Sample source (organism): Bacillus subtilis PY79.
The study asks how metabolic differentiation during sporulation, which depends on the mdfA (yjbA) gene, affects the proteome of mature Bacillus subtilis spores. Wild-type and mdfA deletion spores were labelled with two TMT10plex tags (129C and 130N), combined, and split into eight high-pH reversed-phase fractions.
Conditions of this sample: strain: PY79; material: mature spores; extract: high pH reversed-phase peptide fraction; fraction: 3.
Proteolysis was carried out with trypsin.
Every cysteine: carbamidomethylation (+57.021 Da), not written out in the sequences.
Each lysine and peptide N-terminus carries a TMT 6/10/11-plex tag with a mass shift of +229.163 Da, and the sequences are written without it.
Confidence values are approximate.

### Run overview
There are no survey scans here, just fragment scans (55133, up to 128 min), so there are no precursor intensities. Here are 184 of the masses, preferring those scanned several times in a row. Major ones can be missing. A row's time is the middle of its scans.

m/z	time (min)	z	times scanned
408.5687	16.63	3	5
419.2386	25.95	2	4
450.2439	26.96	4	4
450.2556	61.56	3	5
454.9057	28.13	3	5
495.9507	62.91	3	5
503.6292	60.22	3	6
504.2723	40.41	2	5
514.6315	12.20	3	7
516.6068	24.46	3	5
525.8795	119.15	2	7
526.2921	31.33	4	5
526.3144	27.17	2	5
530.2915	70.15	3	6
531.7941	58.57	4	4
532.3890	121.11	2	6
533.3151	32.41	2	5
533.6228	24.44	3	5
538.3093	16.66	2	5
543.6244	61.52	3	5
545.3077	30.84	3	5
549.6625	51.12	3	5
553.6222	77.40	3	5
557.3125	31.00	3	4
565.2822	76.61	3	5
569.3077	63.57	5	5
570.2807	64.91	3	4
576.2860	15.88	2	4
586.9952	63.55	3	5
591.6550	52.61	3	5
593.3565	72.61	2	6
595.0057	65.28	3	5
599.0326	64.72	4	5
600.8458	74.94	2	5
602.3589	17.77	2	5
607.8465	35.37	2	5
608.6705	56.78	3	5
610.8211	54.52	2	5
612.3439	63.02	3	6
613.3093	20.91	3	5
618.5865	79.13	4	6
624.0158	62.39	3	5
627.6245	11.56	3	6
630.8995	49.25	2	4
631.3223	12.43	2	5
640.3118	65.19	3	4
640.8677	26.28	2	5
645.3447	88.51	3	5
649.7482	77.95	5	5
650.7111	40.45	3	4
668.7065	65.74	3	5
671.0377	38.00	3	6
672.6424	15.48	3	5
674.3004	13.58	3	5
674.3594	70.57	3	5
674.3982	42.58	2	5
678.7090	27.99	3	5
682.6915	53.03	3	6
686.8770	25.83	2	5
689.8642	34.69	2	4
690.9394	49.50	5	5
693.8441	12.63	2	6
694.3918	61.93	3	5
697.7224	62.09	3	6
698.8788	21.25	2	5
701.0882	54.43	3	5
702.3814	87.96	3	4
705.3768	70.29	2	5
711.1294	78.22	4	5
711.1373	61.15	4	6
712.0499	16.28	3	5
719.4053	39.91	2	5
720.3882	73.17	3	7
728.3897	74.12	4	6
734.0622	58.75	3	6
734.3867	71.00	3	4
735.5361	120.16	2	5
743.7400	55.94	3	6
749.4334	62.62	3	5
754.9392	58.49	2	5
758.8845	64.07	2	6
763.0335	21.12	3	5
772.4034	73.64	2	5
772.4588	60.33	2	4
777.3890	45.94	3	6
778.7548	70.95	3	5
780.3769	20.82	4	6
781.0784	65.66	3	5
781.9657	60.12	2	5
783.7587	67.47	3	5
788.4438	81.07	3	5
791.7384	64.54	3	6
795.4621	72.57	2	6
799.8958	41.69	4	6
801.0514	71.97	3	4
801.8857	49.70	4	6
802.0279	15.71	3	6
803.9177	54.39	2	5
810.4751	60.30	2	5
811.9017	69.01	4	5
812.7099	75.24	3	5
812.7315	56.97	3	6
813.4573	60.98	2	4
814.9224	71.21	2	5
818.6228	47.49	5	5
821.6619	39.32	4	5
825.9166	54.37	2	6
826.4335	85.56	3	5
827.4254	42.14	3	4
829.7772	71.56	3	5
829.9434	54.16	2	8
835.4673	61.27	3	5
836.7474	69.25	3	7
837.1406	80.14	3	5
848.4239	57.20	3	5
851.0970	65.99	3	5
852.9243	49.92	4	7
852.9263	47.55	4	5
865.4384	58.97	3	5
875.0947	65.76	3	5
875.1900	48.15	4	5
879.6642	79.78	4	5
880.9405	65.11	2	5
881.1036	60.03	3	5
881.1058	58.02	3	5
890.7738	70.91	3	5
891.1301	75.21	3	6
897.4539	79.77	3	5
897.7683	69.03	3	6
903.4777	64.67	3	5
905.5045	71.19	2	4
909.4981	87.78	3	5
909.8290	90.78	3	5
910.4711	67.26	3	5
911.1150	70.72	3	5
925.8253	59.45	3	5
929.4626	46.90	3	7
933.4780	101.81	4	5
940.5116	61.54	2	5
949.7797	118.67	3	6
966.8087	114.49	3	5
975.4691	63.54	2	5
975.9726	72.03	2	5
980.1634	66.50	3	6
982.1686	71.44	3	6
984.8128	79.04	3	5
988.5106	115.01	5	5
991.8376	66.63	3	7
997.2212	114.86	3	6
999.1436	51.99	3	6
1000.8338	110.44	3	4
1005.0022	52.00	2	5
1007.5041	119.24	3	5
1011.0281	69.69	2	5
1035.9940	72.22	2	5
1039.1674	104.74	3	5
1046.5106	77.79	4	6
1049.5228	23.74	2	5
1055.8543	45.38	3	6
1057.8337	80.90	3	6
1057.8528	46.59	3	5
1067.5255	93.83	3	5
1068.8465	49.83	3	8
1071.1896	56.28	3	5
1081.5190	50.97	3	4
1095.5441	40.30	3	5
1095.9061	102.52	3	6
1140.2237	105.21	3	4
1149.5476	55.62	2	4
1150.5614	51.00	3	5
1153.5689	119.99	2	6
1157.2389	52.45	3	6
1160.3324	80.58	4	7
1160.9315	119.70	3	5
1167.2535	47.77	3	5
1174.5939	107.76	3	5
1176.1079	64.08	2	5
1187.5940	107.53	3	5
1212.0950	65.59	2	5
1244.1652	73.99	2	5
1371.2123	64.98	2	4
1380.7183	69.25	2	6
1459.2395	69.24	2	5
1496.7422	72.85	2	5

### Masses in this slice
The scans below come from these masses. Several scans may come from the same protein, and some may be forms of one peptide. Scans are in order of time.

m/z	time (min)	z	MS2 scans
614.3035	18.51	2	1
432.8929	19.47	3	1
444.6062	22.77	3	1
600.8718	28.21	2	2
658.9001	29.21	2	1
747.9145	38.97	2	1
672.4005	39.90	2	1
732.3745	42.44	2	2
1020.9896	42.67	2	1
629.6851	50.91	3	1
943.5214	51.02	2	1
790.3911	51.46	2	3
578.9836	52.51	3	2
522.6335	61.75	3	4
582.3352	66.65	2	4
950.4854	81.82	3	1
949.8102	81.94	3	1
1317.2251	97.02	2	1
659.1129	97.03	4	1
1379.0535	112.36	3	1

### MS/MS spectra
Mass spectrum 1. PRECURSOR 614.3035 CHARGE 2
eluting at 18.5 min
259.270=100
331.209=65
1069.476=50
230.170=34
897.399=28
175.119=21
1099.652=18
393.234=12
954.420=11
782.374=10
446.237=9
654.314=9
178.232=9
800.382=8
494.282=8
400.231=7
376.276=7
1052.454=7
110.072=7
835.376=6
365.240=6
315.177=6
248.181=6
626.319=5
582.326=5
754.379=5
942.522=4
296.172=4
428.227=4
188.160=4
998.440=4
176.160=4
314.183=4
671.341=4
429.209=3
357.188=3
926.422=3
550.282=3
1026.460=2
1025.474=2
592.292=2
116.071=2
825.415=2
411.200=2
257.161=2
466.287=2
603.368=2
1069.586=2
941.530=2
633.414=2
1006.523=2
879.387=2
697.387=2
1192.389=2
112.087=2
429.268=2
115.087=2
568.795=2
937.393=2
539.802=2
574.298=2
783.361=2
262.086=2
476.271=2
Sequence: no confident match

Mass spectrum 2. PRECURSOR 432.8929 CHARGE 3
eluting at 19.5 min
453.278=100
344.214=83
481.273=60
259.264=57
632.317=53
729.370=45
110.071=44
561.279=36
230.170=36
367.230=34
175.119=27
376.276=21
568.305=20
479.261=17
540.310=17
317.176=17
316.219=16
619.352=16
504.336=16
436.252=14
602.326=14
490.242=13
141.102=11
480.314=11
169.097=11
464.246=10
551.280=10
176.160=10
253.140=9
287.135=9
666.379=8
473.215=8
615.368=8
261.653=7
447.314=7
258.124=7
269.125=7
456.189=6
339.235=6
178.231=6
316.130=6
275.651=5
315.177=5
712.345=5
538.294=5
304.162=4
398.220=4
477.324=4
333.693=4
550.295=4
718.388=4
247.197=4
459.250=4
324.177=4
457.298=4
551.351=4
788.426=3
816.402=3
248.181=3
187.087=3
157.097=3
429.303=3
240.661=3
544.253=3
Sequence: NHSPAAWER
Match confidence: very high, 99%
Alternatives: none found
Protein: Sporulenol synthase (sqhC, Q796C3)
Explained peaks:
y(1)	175.119
y(2)	304.162
y(3)	490.242
y(4)	561.279
y(5)	632.317
y(6)	729.370
y(7)	816.402
b(1)	344.214
b(2)	481.273
b(3)	568.305
y(2)-NH3	287.135
y(3)-NH3	473.215
y(4)-NH3	544.253
y(6)-NH3	712.345
b(2)-NH3	464.246
b(3)-H2O	550.295
b(3)-NH3	551.280
b(3)-H2O^2	275.651
b(4)-H2O^2	324.177
b(5)-H2O	718.388
a(1)	316.219
a(2)	453.278
a(3)	540.310
internal PA-CO	141.102
internal PA	169.097
internal AW	258.124
internal WE	316.130
H immonium	110.071
tag ion	230.170

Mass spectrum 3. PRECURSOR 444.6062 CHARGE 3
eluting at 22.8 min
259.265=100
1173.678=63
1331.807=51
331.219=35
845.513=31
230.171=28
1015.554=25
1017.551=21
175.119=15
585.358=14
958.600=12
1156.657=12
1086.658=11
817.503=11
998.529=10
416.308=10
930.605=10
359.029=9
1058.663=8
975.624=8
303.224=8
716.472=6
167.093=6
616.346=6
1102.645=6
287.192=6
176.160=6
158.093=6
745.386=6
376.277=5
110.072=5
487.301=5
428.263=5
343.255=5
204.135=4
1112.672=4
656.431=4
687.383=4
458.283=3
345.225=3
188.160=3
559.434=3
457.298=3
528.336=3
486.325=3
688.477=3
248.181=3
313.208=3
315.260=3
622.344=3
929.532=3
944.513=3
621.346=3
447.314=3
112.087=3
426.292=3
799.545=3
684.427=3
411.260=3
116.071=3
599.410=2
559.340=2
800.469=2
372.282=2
Sequence: KEELQAR
Match confidence: very high, 99%
Alternatives: none found
Protein: Septation ring formation regulator EzrA (ezrA, O34894)
Explained peaks:
y(1)	175.119
y(4)	487.301
y(5)	616.346
y(6)	745.386
b(2)	716.472
b(3)	845.513
b(4)	958.600
b(5)	1086.658
y(1)-NH3	158.093
a(1)	559.434
a(2)	688.477
a(4)	930.605
a(5)	1058.663
prec	1331.807
R-NH3 immonium	112.087
tag ion	230.171

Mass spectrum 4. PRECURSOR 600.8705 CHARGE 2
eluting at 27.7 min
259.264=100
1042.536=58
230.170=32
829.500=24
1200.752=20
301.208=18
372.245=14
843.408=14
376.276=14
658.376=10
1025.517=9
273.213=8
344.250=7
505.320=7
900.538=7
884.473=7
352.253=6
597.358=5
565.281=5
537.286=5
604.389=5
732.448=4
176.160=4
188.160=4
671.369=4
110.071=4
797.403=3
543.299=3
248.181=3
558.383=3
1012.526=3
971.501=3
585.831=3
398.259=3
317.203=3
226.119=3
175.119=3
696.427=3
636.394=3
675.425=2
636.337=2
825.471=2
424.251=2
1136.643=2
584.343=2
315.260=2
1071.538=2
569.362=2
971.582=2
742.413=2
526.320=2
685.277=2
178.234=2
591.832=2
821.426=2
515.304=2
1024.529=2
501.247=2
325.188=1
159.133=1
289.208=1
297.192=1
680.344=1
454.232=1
Sequence: AAPGAVEK
Match confidence: very high, 99%
Alternatives: none found
Protein: Septation ring formation regulator EzrA (ezrA, O34894)
Explained peaks:
y(1)	376.276
y(2)	505.320
y(3)	604.389
y(4)	675.425
y(5)	732.448
y(6)	829.500
y(7)	900.538
b(1)	301.208
b(2)	372.245
b(4)	526.320
b(5)	597.358
b(6)	696.427
b(7)	825.471
a(1)	273.213
a(2)	344.250
a(5)	569.362
internal APG	226.119
internal PGAV	325.188
internal PGAVE	454.232
tag ion	230.170

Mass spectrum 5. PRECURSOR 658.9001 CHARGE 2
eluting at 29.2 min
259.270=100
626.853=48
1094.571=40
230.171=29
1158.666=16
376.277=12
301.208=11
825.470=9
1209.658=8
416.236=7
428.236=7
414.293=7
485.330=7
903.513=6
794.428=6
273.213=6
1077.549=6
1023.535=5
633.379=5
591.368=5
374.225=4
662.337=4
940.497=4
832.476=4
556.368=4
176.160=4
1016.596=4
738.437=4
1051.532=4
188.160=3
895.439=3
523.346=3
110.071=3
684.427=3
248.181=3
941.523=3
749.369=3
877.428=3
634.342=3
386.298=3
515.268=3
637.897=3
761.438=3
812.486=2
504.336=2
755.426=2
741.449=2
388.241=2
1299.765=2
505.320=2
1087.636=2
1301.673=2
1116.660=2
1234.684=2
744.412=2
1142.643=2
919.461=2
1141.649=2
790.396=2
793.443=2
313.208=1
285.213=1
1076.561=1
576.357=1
Sequence: AIAAQGAEK
Match confidence: very high, 99%
Alternatives: none found
Protein: Probable acyl-CoA dehydrogenase (fadE, O32176)
Explained peaks:
y(1)	376.277
y(2)	505.320
y(3)	576.357
y(4)	633.379
y(5)	761.438
y(6)	832.476
y(7)	903.513
y(8)	1016.596
b(1)	301.208
b(2)	414.293
b(3)	485.330
b(4)	556.368
b(5)	684.427
b(6)	741.449
b(7)	812.486
b(8)	941.523
y(5)-NH3	744.412
a(1)	273.213
a(2)	386.298
tag ion	230.171
Probably co-isolated: M[Oxidation]DSFSQK (2+, m/z 658.85): y(2) 504.336, y(3) 591.368, y(4) 738.437, y(5) 825.470, y(6) 940.497

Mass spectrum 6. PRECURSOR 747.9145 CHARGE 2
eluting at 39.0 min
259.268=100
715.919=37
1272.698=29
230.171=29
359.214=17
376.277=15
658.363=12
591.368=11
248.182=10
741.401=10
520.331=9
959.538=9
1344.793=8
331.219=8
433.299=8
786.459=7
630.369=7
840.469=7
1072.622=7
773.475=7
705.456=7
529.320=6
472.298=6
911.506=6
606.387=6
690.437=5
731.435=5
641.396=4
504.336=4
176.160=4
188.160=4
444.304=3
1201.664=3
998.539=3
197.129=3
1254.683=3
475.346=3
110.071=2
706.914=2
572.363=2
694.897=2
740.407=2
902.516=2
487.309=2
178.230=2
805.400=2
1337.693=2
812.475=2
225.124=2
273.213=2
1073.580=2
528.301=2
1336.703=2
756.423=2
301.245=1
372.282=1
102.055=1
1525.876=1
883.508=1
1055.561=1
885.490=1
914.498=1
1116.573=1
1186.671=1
Sequence: ELGEM[Oxidation]VASGK
Match confidence: very high, 99%
Alternatives: none found
Protein: Probable cell division protein WhiA (whiA, O06975)
Explained peaks:
y(1)	376.277
y(2)	433.299
y(3)	520.331
y(4)	591.368
y(5)	690.437
b(1)	359.214
b(2)	472.298
b(3)	529.320
b(4)	658.363
b(5)	805.400
y(6)-CH4SO	773.475
y(7)-CH4SO	902.516
y(8)-CH4SO	959.538
y(9)-CH4SO	1072.622
b(5)-CH4SO	741.401
b(6)-CH4SO	840.469
b(7)-CH4SO	911.506
b(8)-CH4SO	998.539
b(9)-CH4SO	1055.561
a(1)	331.219
a(2)	444.304
a(4)	630.369
prec-CH4SO^2	715.919
E immonium	102.055
tag ion	230.171

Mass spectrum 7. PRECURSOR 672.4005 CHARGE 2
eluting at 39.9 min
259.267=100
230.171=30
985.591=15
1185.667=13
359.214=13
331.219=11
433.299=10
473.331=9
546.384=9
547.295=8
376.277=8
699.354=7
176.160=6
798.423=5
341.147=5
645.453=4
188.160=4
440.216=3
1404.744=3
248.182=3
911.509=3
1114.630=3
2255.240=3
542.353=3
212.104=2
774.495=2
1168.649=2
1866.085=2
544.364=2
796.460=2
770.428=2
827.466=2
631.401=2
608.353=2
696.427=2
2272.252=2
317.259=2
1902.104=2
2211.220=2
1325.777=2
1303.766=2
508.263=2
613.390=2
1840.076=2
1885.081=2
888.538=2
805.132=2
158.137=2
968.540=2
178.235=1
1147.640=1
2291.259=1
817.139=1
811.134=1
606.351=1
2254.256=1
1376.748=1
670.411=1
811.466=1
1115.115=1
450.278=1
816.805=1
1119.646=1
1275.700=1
Sequence: EPNEVIGK
Match confidence: very high, 99%
Alternatives: none found
Protein: Uncharacterized protein YndB (yndB, O31806)
Explained peaks:
y(1)	376.277
y(2)	433.299
y(3)	546.384
y(4)	645.453
y(5)	774.495
y(6)	888.538
y(7)	985.591
b(1)	359.214
b(4)	699.354
b(5)	798.423
b(6)	911.509
a(1)	331.219
a(5)	770.428
internal PNE	341.147
internal PNEV	440.216
tag ion	230.171

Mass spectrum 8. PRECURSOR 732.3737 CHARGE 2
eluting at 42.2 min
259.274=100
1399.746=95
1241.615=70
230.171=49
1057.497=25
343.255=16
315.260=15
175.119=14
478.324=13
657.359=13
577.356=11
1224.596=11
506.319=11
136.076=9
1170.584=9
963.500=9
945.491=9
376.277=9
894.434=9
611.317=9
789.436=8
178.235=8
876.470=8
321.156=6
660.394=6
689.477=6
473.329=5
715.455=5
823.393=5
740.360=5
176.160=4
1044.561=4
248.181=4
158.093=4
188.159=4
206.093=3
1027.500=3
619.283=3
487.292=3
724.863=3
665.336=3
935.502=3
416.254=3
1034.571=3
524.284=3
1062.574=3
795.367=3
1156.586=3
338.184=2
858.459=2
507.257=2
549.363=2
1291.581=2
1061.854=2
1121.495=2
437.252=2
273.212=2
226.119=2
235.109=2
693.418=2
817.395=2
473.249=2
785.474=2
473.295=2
Sequence: LYAM[Oxidation]ESSVYR
Match confidence: very high, 99%
Alternatives: none found
Protein: Probable acyl-CoA dehydrogenase (fadE, O32176)
Explained peaks:
y(1)	175.119
y(2)	338.184
y(3)	437.252
y(4)	524.284
y(5)	611.317
y(6)	740.360
y(9)	1121.495
b(1)	343.255
b(2)	506.319
b(3)	577.356
b(7)	1027.500
y(1)-NH3	158.093
y(2)-NH3	321.156
y(4)-NH3	507.257
y(7)-CH4SO	823.393
y(8)-CH4SO	894.434
y(9)-CH4SO	1057.497
b(4)-CH4SO	660.394
b(5)-CH4SO	789.436
b(6)-CH4SO	876.470
b(7)-CH4SO	963.500
b(8)-CH4SO	1062.574
a(1)	315.260
a(2)	478.324
a(3)	549.363
Y immonium	136.076
tag ion	230.171

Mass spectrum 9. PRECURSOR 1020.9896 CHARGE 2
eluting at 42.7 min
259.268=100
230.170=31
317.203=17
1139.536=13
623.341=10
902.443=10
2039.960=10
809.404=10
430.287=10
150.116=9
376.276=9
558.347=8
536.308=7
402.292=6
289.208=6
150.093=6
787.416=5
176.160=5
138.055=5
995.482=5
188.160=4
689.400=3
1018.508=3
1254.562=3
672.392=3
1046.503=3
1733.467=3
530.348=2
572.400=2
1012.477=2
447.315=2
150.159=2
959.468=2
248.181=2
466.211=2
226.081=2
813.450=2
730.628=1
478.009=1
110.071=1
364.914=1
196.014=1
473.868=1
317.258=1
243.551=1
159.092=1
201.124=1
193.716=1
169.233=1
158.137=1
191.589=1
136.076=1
Sequence: SIQNDDGSWGESCK
Match confidence: very high, 99%
Alternatives: none found
Protein: Sporulenol synthase (sqhC, Q796C3)
Explained peaks:
y(1)	376.276
y(2)	536.308
y(3)	623.341
y(5)	809.404
y(6)	995.482
y(8)	1139.536
y(9)	1254.562
b(1)	317.203
b(2)	430.287
b(3)	558.347
b(4)	672.392
b(5)	787.416
b(6)	902.443
b(7)	959.468
b(8)	1046.503
a(1)	289.208
a(2)	402.292
a(3)	530.348
a(8)	1018.508
prec-NH3^2	1012.477
W immonium	159.092
tag ion	230.170

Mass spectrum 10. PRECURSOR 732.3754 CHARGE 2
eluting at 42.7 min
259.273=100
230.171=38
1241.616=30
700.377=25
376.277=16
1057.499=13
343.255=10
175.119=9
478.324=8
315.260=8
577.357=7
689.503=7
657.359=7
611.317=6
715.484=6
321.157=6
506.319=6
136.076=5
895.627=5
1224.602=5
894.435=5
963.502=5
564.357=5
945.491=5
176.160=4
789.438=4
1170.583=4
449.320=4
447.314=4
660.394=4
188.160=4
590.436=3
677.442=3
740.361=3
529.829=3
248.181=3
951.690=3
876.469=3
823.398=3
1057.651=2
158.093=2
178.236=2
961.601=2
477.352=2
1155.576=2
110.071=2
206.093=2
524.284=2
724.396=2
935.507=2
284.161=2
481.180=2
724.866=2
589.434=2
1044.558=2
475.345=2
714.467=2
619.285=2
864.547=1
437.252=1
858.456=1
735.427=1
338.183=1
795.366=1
The same precursor as scan 8 and at about the same time. The peaks in common include that scan's b(2), b(3), y(1), y(2), y(3), y(4), y(5) and y(6).
Sequence: LYAM[Oxidation]ESSVYR
Match confidence: very high, 99%
Alternatives: none found
Protein: Probable acyl-CoA dehydrogenase (fadE, O32176)
Explained peaks:
y(1)	175.119
y(2)	338.183
y(3)	437.252
y(4)	524.284
y(5)	611.317
y(6)	740.361
b(1)	343.255
b(2)	506.319
b(3)	577.357
b(4)	724.396
y(1)-NH3	158.093
y(2)-NH3	321.157
y(7)-CH4SO	823.398
y(8)-CH4SO	894.435
y(9)-CH4SO	1057.499
b(4)-CH4SO	660.394
b(5)-CH4SO	789.438
b(6)-CH4SO	876.469
b(7)-CH4SO	963.502
a(1)	315.260
a(2)	478.324
prec-CH4SO^2	700.377
Y immonium	136.076
tag ion	230.171

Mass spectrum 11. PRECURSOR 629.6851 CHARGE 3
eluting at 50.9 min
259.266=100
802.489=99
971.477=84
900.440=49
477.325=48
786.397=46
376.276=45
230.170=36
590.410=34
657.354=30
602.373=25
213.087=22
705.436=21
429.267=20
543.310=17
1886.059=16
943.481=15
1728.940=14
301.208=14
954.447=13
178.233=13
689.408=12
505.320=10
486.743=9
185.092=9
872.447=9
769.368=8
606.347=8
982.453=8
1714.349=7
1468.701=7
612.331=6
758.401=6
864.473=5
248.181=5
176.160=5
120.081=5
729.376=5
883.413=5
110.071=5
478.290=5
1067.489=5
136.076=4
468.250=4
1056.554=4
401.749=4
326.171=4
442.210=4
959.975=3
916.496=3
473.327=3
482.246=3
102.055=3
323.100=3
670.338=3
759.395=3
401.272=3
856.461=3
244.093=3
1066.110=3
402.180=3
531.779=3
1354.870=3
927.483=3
Sequence: AQNNENALPDITK via the M+1 peak
Match confidence: very high, 99%
Alternatives: none found
Protein: Uncharacterized protein YndB (yndB, O31806)
Explained peaks:
y(1)	376.276
y(2)	477.325
y(3)	590.410
y(4)	705.436
y(5)	802.489
y(5)^2	401.749
b(1)	301.208
b(2)	429.267
b(3)	543.310
b(4)	657.354
b(5)	786.397
b(6)	900.440
b(7)	971.477
y(9)-H2O^2	606.347
b(5)-NH3	769.368
b(6)-NH3	883.413
b(7)-NH3	954.447
a(2)	401.272
a(5)	758.401
a(6)	872.447
a(7)	943.481
internal PD-CO	185.092
internal PD	213.087
internal NE	244.093
internal LPD	326.171
E immonium	102.055
tag ion	230.170

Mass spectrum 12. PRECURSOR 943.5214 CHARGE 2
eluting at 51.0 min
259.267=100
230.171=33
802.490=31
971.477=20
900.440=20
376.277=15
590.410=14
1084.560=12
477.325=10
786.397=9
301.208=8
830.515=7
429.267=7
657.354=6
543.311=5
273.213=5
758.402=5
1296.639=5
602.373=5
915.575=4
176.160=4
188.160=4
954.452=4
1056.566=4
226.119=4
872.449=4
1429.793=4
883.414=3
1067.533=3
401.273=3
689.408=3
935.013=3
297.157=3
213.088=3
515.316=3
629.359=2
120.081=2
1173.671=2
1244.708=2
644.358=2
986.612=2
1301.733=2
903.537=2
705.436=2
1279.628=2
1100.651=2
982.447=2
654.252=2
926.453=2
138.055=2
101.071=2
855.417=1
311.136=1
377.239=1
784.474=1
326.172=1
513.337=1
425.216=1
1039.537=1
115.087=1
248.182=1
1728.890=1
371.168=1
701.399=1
Sequence: AQNNENALPDITK
Match confidence: very high, 99%
Alternatives: none found
Protein: Uncharacterized protein YndB (yndB, O31806)
Explained peaks:
y(1)	376.277
y(2)	477.325
y(3)	590.410
y(4)	705.436
y(5)	802.490
y(6)	915.575
y(7)	986.612
y(8)	1100.651
b(1)	301.208
b(2)	429.267
b(3)	543.311
b(4)	657.354
b(5)	786.397
b(6)	900.440
b(7)	971.477
b(8)	1084.560
b(10)	1296.639
y(5)-H2O	784.474
b(6)-NH3	883.414
b(7)-NH3	954.452
b(8)-NH3	1067.533
a(1)	273.213
a(2)	401.273
a(3)	515.316
a(4)	629.359
a(5)	758.402
a(6)	872.449
a(8)	1056.566
prec-NH3^2	935.013
internal PD	213.088
internal LPD	326.172
Q immonium	101.071
tag ion	230.171

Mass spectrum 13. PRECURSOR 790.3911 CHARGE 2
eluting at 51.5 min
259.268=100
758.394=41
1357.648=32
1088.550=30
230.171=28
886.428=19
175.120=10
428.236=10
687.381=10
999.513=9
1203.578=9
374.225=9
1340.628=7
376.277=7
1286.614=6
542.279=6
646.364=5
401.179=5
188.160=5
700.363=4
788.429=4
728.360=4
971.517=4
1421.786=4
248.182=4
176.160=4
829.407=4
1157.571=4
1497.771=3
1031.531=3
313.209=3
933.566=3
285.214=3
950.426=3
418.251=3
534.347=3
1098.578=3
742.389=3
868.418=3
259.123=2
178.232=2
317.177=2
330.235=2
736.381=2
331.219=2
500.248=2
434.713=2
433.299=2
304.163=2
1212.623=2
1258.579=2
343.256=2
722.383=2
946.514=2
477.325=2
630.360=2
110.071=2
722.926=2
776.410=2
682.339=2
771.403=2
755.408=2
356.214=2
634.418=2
Sequence: M[Oxidation]DGGWTGIVNER
Match confidence: very high, 99%
Alternatives: none found
Protein: Uncharacterized protein YndB (yndB, O31806)
Explained peaks:
y(1)	175.120
y(2)	304.163
y(5)	630.360
y(6)	687.381
y(7)	788.429
y(9)	1031.531
y(10)	1088.550
y(11)	1203.578
b(7)	950.426
y(3)-NH3	401.179
y(4)-NH3	500.248
y(7)-NH3	771.403
b(2)-CH4SO	428.236
b(4)-CH4SO	542.279
b(5)-CH4SO	728.360
b(6)-CH4SO	829.407
b(7)-CH4SO	886.428
b(8)-CH4SO	999.513
b(9)-CH4SO	1098.578
b(10)-CH4SO	1212.623
prec-CH4SO^2	758.394
tag ion	230.171

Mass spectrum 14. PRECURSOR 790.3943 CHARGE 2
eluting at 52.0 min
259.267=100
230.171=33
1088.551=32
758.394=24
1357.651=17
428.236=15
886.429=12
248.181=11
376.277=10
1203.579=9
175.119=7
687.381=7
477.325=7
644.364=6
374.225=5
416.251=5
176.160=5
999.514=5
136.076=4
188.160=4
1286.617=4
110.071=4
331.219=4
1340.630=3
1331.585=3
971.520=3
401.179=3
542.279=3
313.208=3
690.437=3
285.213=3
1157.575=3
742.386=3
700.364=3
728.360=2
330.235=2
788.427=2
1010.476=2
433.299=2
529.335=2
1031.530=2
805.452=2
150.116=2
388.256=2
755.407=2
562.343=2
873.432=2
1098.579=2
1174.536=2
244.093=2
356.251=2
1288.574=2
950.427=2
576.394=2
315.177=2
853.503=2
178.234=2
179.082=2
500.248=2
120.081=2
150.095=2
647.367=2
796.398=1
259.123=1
The same precursor as scan 13. Shared peaks include that scan's b(7), y(1), y(6), y(7), y(9), y(10) and y(11).
Sequence: M[Oxidation]DGGWTGIVNER
Match confidence: very high, 99%
Alternatives: none found
Protein: Uncharacterized protein YndB (yndB, O31806)
Explained peaks:
y(1)	175.119
y(6)	687.381
y(7)	788.427
y(9)	1031.530
y(10)	1088.551
y(11)	1203.579
b(7)	950.427
y(3)-NH3	401.179
y(4)-NH3	500.248
b(2)-CH4SO	428.236
b(4)-CH4SO	542.279
b(5)-CH4SO	728.360
b(7)-CH4SO	886.429
b(8)-CH4SO	999.514
b(9)-CH4SO	1098.579
prec-CH4SO^2	758.394
tag ion	230.171

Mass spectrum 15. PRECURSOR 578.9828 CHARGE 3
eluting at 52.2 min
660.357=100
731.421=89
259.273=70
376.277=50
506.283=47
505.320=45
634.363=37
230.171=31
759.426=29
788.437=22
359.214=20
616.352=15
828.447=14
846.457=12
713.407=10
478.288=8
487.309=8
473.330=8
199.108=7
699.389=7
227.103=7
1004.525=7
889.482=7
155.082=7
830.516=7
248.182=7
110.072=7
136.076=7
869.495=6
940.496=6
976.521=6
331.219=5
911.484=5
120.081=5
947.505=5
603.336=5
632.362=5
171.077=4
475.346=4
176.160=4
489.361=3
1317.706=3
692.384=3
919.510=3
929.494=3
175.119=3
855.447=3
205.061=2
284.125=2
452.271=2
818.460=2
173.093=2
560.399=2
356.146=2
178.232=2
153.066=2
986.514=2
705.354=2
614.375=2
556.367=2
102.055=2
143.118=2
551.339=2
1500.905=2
Sequence: EFPGVSTGPEEK
Match confidence: very high, 99%
Alternatives: none found
Protein: Probable acyl-CoA dehydrogenase (fadE, O32176)
Explained peaks:
y(1)	376.277
y(2)	505.320
y(3)	634.363
y(4)	731.421
y(5)	788.437
y(6)	889.482
y(7)	976.521
b(1)	359.214
b(2)	506.283
b(3)	603.336
b(4)	660.357
b(5)	759.426
b(6)	846.457
b(7)	947.505
b(8)	1004.525
y(2)-H2O	487.309
y(3)-H2O	616.352
y(4)-H2O	713.407
b(6)-H2O	828.447
b(7)-H2O	929.494
b(8)-H2O	986.514
a(1)	331.219
a(2)	478.288
a(4)	632.362
a(6)	818.460
a(7)	919.510
internal PG	155.082
internal PE-CO	199.108
internal PE	227.103
internal GPE	284.125
internal PEE	356.146
E immonium	102.055
F immonium	120.081
tag ion	230.171

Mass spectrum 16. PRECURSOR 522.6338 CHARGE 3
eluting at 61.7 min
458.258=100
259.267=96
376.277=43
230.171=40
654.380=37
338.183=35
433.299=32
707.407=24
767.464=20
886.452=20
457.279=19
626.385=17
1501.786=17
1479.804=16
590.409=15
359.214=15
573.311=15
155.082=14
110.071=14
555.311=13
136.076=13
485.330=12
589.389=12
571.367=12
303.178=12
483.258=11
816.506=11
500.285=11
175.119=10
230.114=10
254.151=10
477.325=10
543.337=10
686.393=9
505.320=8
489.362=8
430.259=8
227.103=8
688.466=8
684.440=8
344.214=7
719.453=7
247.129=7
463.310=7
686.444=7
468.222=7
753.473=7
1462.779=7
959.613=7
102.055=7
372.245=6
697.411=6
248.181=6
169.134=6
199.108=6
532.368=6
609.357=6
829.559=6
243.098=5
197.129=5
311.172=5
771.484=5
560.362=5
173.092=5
Sequence: VIELSAAYANQR via the M+2 peak
Match confidence: low, 50%
Alternatives: none of these (low, 50%)
Protein: Probable acyl-CoA dehydrogenase (fadE, O32176), if the peptide is right
Explained peaks:
y(1)	175.119
y(2)	303.178
b(3)	571.367
b(5)	771.484
b(5)-H2O	753.473
E immonium	102.055
Y immonium	136.076
tag ion	230.171

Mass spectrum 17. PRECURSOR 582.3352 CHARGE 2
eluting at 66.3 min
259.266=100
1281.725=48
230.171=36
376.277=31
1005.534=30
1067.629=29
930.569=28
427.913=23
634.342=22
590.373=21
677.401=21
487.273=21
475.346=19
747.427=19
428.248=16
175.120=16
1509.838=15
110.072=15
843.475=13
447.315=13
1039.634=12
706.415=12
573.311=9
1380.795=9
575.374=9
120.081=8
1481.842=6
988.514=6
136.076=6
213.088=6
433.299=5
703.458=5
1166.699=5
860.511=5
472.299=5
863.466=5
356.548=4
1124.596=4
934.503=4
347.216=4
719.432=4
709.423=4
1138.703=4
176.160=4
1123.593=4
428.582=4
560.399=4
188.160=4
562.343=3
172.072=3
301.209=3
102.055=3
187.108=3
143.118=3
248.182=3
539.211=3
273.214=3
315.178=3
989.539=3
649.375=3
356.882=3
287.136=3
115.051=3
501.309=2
Sequence: AADFLLER
Match confidence: very high, 99%
Alternatives: none found
Protein: Sporulenol synthase (sqhC, Q796C3)
Explained peaks:
y(1)	175.120
y(5)	677.401
y(7)	863.466
b(1)	301.209
b(3)	487.273
b(4)	634.342
b(5)	747.427
b(6)	860.511
y(2)-NH3	287.136
a(1)	273.214
a(5)	719.432
E immonium	102.055
F immonium	120.081
tag ion	230.171

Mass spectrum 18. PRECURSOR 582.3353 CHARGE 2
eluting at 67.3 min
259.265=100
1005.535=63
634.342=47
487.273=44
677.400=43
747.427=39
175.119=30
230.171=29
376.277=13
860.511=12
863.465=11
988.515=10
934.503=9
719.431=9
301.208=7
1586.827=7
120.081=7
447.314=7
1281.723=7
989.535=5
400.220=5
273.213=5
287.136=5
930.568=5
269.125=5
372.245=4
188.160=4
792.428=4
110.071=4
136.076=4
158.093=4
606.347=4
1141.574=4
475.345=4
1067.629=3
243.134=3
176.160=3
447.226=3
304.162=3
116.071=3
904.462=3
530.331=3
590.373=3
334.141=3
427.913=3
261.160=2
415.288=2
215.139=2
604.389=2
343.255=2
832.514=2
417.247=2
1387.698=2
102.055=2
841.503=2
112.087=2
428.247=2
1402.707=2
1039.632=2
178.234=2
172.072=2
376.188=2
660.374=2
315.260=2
Same precursor as scan 17. Recurring here: that scan's b(1), b(3), b(4), b(5), b(6), y(1), y(5) and y(7).
Sequence: AADFLLER
Match confidence: very high, 99%
Alternatives: none found
Protein: Sporulenol synthase (sqhC, Q796C3)
Explained peaks:
y(1)	175.119
y(2)	304.162
y(3)	417.247
y(4)	530.331
y(5)	677.400
y(6)	792.428
y(7)	863.465
b(1)	301.208
b(2)	372.245
b(3)	487.273
b(4)	634.342
b(5)	747.427
b(6)	860.511
y(1)-NH3	158.093
y(2)-NH3	287.136
y(3)-NH3	400.220
y(5)-NH3	660.374
a(1)	273.213
a(4)	606.347
a(5)	719.431
a(6)	832.514
internal LE-CO	215.139
internal LE	243.134
internal FL	261.160
internal ADF	334.141
internal DFL	376.188
internal ADFL	447.226
E immonium	102.055
R-NH3 immonium	112.087
F immonium	120.081
tag ion	230.171

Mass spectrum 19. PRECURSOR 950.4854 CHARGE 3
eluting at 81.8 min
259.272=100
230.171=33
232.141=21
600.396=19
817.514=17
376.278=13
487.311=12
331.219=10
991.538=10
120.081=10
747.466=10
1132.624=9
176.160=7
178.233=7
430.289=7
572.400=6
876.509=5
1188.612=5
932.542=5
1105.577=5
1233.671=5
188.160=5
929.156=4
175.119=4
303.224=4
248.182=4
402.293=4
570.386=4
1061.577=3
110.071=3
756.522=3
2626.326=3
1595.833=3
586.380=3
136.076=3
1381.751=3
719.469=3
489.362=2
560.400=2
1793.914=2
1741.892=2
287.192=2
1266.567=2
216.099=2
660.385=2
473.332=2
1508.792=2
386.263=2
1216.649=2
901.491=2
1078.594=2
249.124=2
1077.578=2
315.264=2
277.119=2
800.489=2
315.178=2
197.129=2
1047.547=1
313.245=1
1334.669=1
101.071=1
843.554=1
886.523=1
Sequence: TVGLFEDNM[Oxidation]SQFTAEDLKDGR via the M+2 peak
Match confidence: very high, 99%
Alternatives: none found
Protein: Probable acyl-CoA dehydrogenase (fadE, O32176)
Explained peaks:
y(1)	175.119
y(2)	232.141
y(5)	817.514
y(6)	932.542
y(7)	1061.577
y(8)	1132.624
y(9)	1233.671
y(11)	1508.792
y(12)	1595.833
b(1)	331.219
b(2)	430.289
b(3)	487.311
b(4)	600.396
b(5)	747.466
b(6)	876.509
b(7)	991.538
b(8)	1105.577
y(5)-NH3	800.489
y(9)-NH3	1216.649
b(9)-CH4SO	1188.612
a(1)	303.224
a(2)	402.293
a(4)	572.400
a(5)	719.469
a(8)	1077.578
internal SQ	216.099
internal FT	249.124
internal FE	277.119
internal DLK	586.380
Q immonium	101.071
F immonium	120.081
tag ion	230.171

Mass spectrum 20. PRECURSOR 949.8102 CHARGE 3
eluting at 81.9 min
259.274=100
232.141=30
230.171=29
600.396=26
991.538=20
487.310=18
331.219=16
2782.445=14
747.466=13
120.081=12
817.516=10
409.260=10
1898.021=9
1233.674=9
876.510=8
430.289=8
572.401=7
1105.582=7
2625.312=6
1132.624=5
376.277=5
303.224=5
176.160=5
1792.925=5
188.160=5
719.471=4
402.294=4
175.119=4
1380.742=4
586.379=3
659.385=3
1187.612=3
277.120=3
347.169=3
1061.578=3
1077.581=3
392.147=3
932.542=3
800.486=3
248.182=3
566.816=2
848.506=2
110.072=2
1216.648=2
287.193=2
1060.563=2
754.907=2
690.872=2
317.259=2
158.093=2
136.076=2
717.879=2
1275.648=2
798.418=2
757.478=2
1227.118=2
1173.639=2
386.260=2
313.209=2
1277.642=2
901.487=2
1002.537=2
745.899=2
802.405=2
Sequence: TVGLFEDNM[Oxidation]SQFTAEDLKDGR
Match confidence: very high, 99%
Alternatives: none found
Protein: Probable acyl-CoA dehydrogenase (fadE, O32176)
Explained peaks:
y(1)	175.119
y(2)	232.141
y(3)	347.169
y(5)	817.516
y(5)^2	409.260
y(6)	932.542
y(7)	1061.578
y(8)	1132.624
y(8)^2	566.816
y(9)	1233.674
y(10)	1380.742
y(10)^2	690.872
y(11)^2	754.907
y(12)^2	798.418
b(1)	331.219
b(2)	430.289
b(3)	487.310
b(4)	600.396
b(5)	747.466
b(6)	876.510
b(7)	991.538
b(8)	1105.582
y(1)-NH3	158.093
y(5)-NH3	800.486
y(9)-NH3	1216.648
y(11)-H2O^2	745.899
y(14)-CH4SO	1792.925
b(10)-CH4SO	1275.648
a(1)	303.224
a(2)	402.294
a(4)	572.401
a(5)	719.471
a(8)	1077.581
internal FE	277.120
internal FED	392.147
internal DLK	586.379
F immonium	120.081
tag ion	230.171

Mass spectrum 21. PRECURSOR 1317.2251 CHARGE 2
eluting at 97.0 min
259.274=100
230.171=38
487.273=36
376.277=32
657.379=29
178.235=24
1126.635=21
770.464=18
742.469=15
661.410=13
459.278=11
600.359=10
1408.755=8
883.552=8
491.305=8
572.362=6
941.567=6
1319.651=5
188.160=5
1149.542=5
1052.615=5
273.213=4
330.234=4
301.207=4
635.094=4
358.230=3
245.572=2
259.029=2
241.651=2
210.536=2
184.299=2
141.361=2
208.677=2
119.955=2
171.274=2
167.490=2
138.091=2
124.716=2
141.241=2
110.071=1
Sequence: AGELGLLGADVPEEYGGLGLDK via the M+2 peak
Match confidence: very high, 99%
Alternatives: none found
Protein: Probable acyl-CoA dehydrogenase (fadE, O32176)
Explained peaks:
y(1)	376.277
y(2)	491.305
y(4)	661.410
b(1)	301.207
b(2)	358.230
b(3)	487.273
b(4)	600.359
b(5)	657.379
b(6)	770.464
b(7)	883.552
b(10)	1126.635
a(1)	273.213
a(2)	330.234
a(3)	459.278
a(4)	572.362
a(6)	742.469
tag ion	230.171

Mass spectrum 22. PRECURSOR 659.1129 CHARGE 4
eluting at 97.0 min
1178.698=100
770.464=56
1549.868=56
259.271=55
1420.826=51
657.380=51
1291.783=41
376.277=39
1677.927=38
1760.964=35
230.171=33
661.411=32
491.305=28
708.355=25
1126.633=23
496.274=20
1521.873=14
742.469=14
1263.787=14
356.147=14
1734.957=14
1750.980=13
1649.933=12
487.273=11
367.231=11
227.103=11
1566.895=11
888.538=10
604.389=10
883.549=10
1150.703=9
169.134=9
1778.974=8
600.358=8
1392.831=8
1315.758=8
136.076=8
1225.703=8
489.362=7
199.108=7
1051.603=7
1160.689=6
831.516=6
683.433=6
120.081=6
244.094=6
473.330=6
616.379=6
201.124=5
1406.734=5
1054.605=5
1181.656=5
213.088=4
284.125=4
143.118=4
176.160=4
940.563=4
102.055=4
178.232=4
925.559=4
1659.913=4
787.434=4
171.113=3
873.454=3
Sequence: AGELGLLGADVPEEYGGLGLDK via the M+2 peak
Match confidence: very high, 99%
Alternatives: none found
Protein: Probable acyl-CoA dehydrogenase (fadE, O32176)
Explained peaks:
y(1)	376.277
y(2)	491.305
y(3)	604.389
y(4)	661.411
y(6)	831.516
y(7)	888.538
y(8)	1051.603
y(11)	1406.734
b(3)	487.273
b(4)	600.358
b(5)	657.380
b(6)	770.464
b(7)	883.549
b(8)	940.563
b(10)	1126.633
b(11)	1225.703
a(6)	742.469
internal GAD	244.094
internal PEE	356.147
E immonium	102.055
Y immonium	136.076
tag ion	230.171

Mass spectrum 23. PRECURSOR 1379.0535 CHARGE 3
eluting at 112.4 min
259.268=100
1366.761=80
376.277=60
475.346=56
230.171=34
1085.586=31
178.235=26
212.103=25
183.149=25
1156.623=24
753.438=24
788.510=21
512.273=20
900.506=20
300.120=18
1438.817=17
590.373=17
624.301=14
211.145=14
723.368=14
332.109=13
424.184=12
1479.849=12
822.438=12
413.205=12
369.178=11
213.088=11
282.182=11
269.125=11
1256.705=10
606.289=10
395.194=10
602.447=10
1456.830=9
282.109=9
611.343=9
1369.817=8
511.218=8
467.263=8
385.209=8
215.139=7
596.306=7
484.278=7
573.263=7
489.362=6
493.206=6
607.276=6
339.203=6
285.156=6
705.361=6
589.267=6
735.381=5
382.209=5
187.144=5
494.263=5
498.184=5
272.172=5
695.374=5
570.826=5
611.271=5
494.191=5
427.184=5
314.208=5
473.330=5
Sequence: EALRDDTILVTVM[Oxidation]YGN[Deamidated]N[Deamidated]EVGTVQPIEEIGELLK
Match confidence: very low, 25%
Alternatives: EALRDDTILVTVM[Oxidation]YGNN[Deamidated]EVGTVQPIEEIGELLK via the M+1 peak (very low, 10%); EALRDDTILVTVM[Oxidation]YGN[Deamidated]NEVGTVQPIEEIGELLK via the M+1 peak (very low, 10%); none of these (low, 55%)
Protein: Putative cysteine desulfurase IscS 1 (iscS1, O34599), if the peptide is right
Explained peaks, taking the likeliest candidate:
y(1)	376.277
y(2)	489.362
y(3)	602.447
y(5)	788.510
y(10)	1369.817
b(9)	1256.705
b(11)	1456.830
b(11)-H2O	1438.817
tag ion	230.171

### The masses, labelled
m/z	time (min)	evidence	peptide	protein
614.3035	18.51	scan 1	unlabelled	-
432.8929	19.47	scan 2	NHSPAAWER	sqhC
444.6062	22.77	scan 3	KEELQAR	ezrA
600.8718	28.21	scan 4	AAPGAVEK	ezrA
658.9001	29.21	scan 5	AIAAQGAEK	fadE
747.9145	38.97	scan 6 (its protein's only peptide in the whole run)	ELGEM[Oxidation]VASGK	whiA (rests on one peptide)
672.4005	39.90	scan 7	EPNEVIGK	yndB
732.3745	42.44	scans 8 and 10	LYAM[Oxidation]ESSVYR	fadE
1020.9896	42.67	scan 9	SIQNDDGSWGESCK	sqhC
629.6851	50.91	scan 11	AQNNENALPDITK via the M+1 peak	yndB
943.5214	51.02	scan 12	AQNNENALPDITK	yndB
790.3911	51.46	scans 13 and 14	M[Oxidation]DGGWTGIVNER	yndB
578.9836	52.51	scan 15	EFPGVSTGPEEK	fadE
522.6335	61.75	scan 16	VIELSAAYANQR via the M+2 peak (uncertain)	fadE, if the peptide is right
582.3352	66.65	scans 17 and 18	AADFLLER	sqhC
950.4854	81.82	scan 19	TVGLFEDNM[Oxidation]SQFTAEDLKDGR via the M+2 peak	fadE
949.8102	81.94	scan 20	TVGLFEDNM[Oxidation]SQFTAEDLKDGR	fadE
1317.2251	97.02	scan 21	AGELGLLGADVPEEYGGLGLDK via the M+2 peak	fadE
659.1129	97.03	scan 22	AGELGLLGADVPEEYGGLGLDK via the M+2 peak	fadE
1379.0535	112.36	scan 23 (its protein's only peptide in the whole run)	EALRDDTILVTVM[Oxidation]YGN[Deamidated]N[Deamidated]EVGTVQPIEEIGELLK (only a guess)	iscS1, if the peptide is right (rests on one peptide)

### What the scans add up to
- Scans 2, 9, 17 and 18: 3 peptides of Sporulenol synthase (sqhC, Q796C3). These scans cover residues 337-344, 389-397 and 522-535 of its 632 residues.
- Scans 3 and 4: 2 peptides of Septation ring formation regulator EzrA (ezrA, O34894). These scans cover residues 410-416 and 548-555 of its 562 residues.
- Scans 5, 8, 10, 15, 19, 20, 21 and 22: 5 peptides of Probable acyl-CoA dehydrogenase (fadE, O32176). These scans cover residues 71-92, 212-223, 315-345 and 513-521 of its 594 residues. Scan 16 may belong here too.
- Scans 7, 11, 12, 13 and 14: 3 peptides of Uncharacterized protein YndB (yndB, O31806). These scans cover residues 2-14, 107-114 and 126-137 of its 144 residues.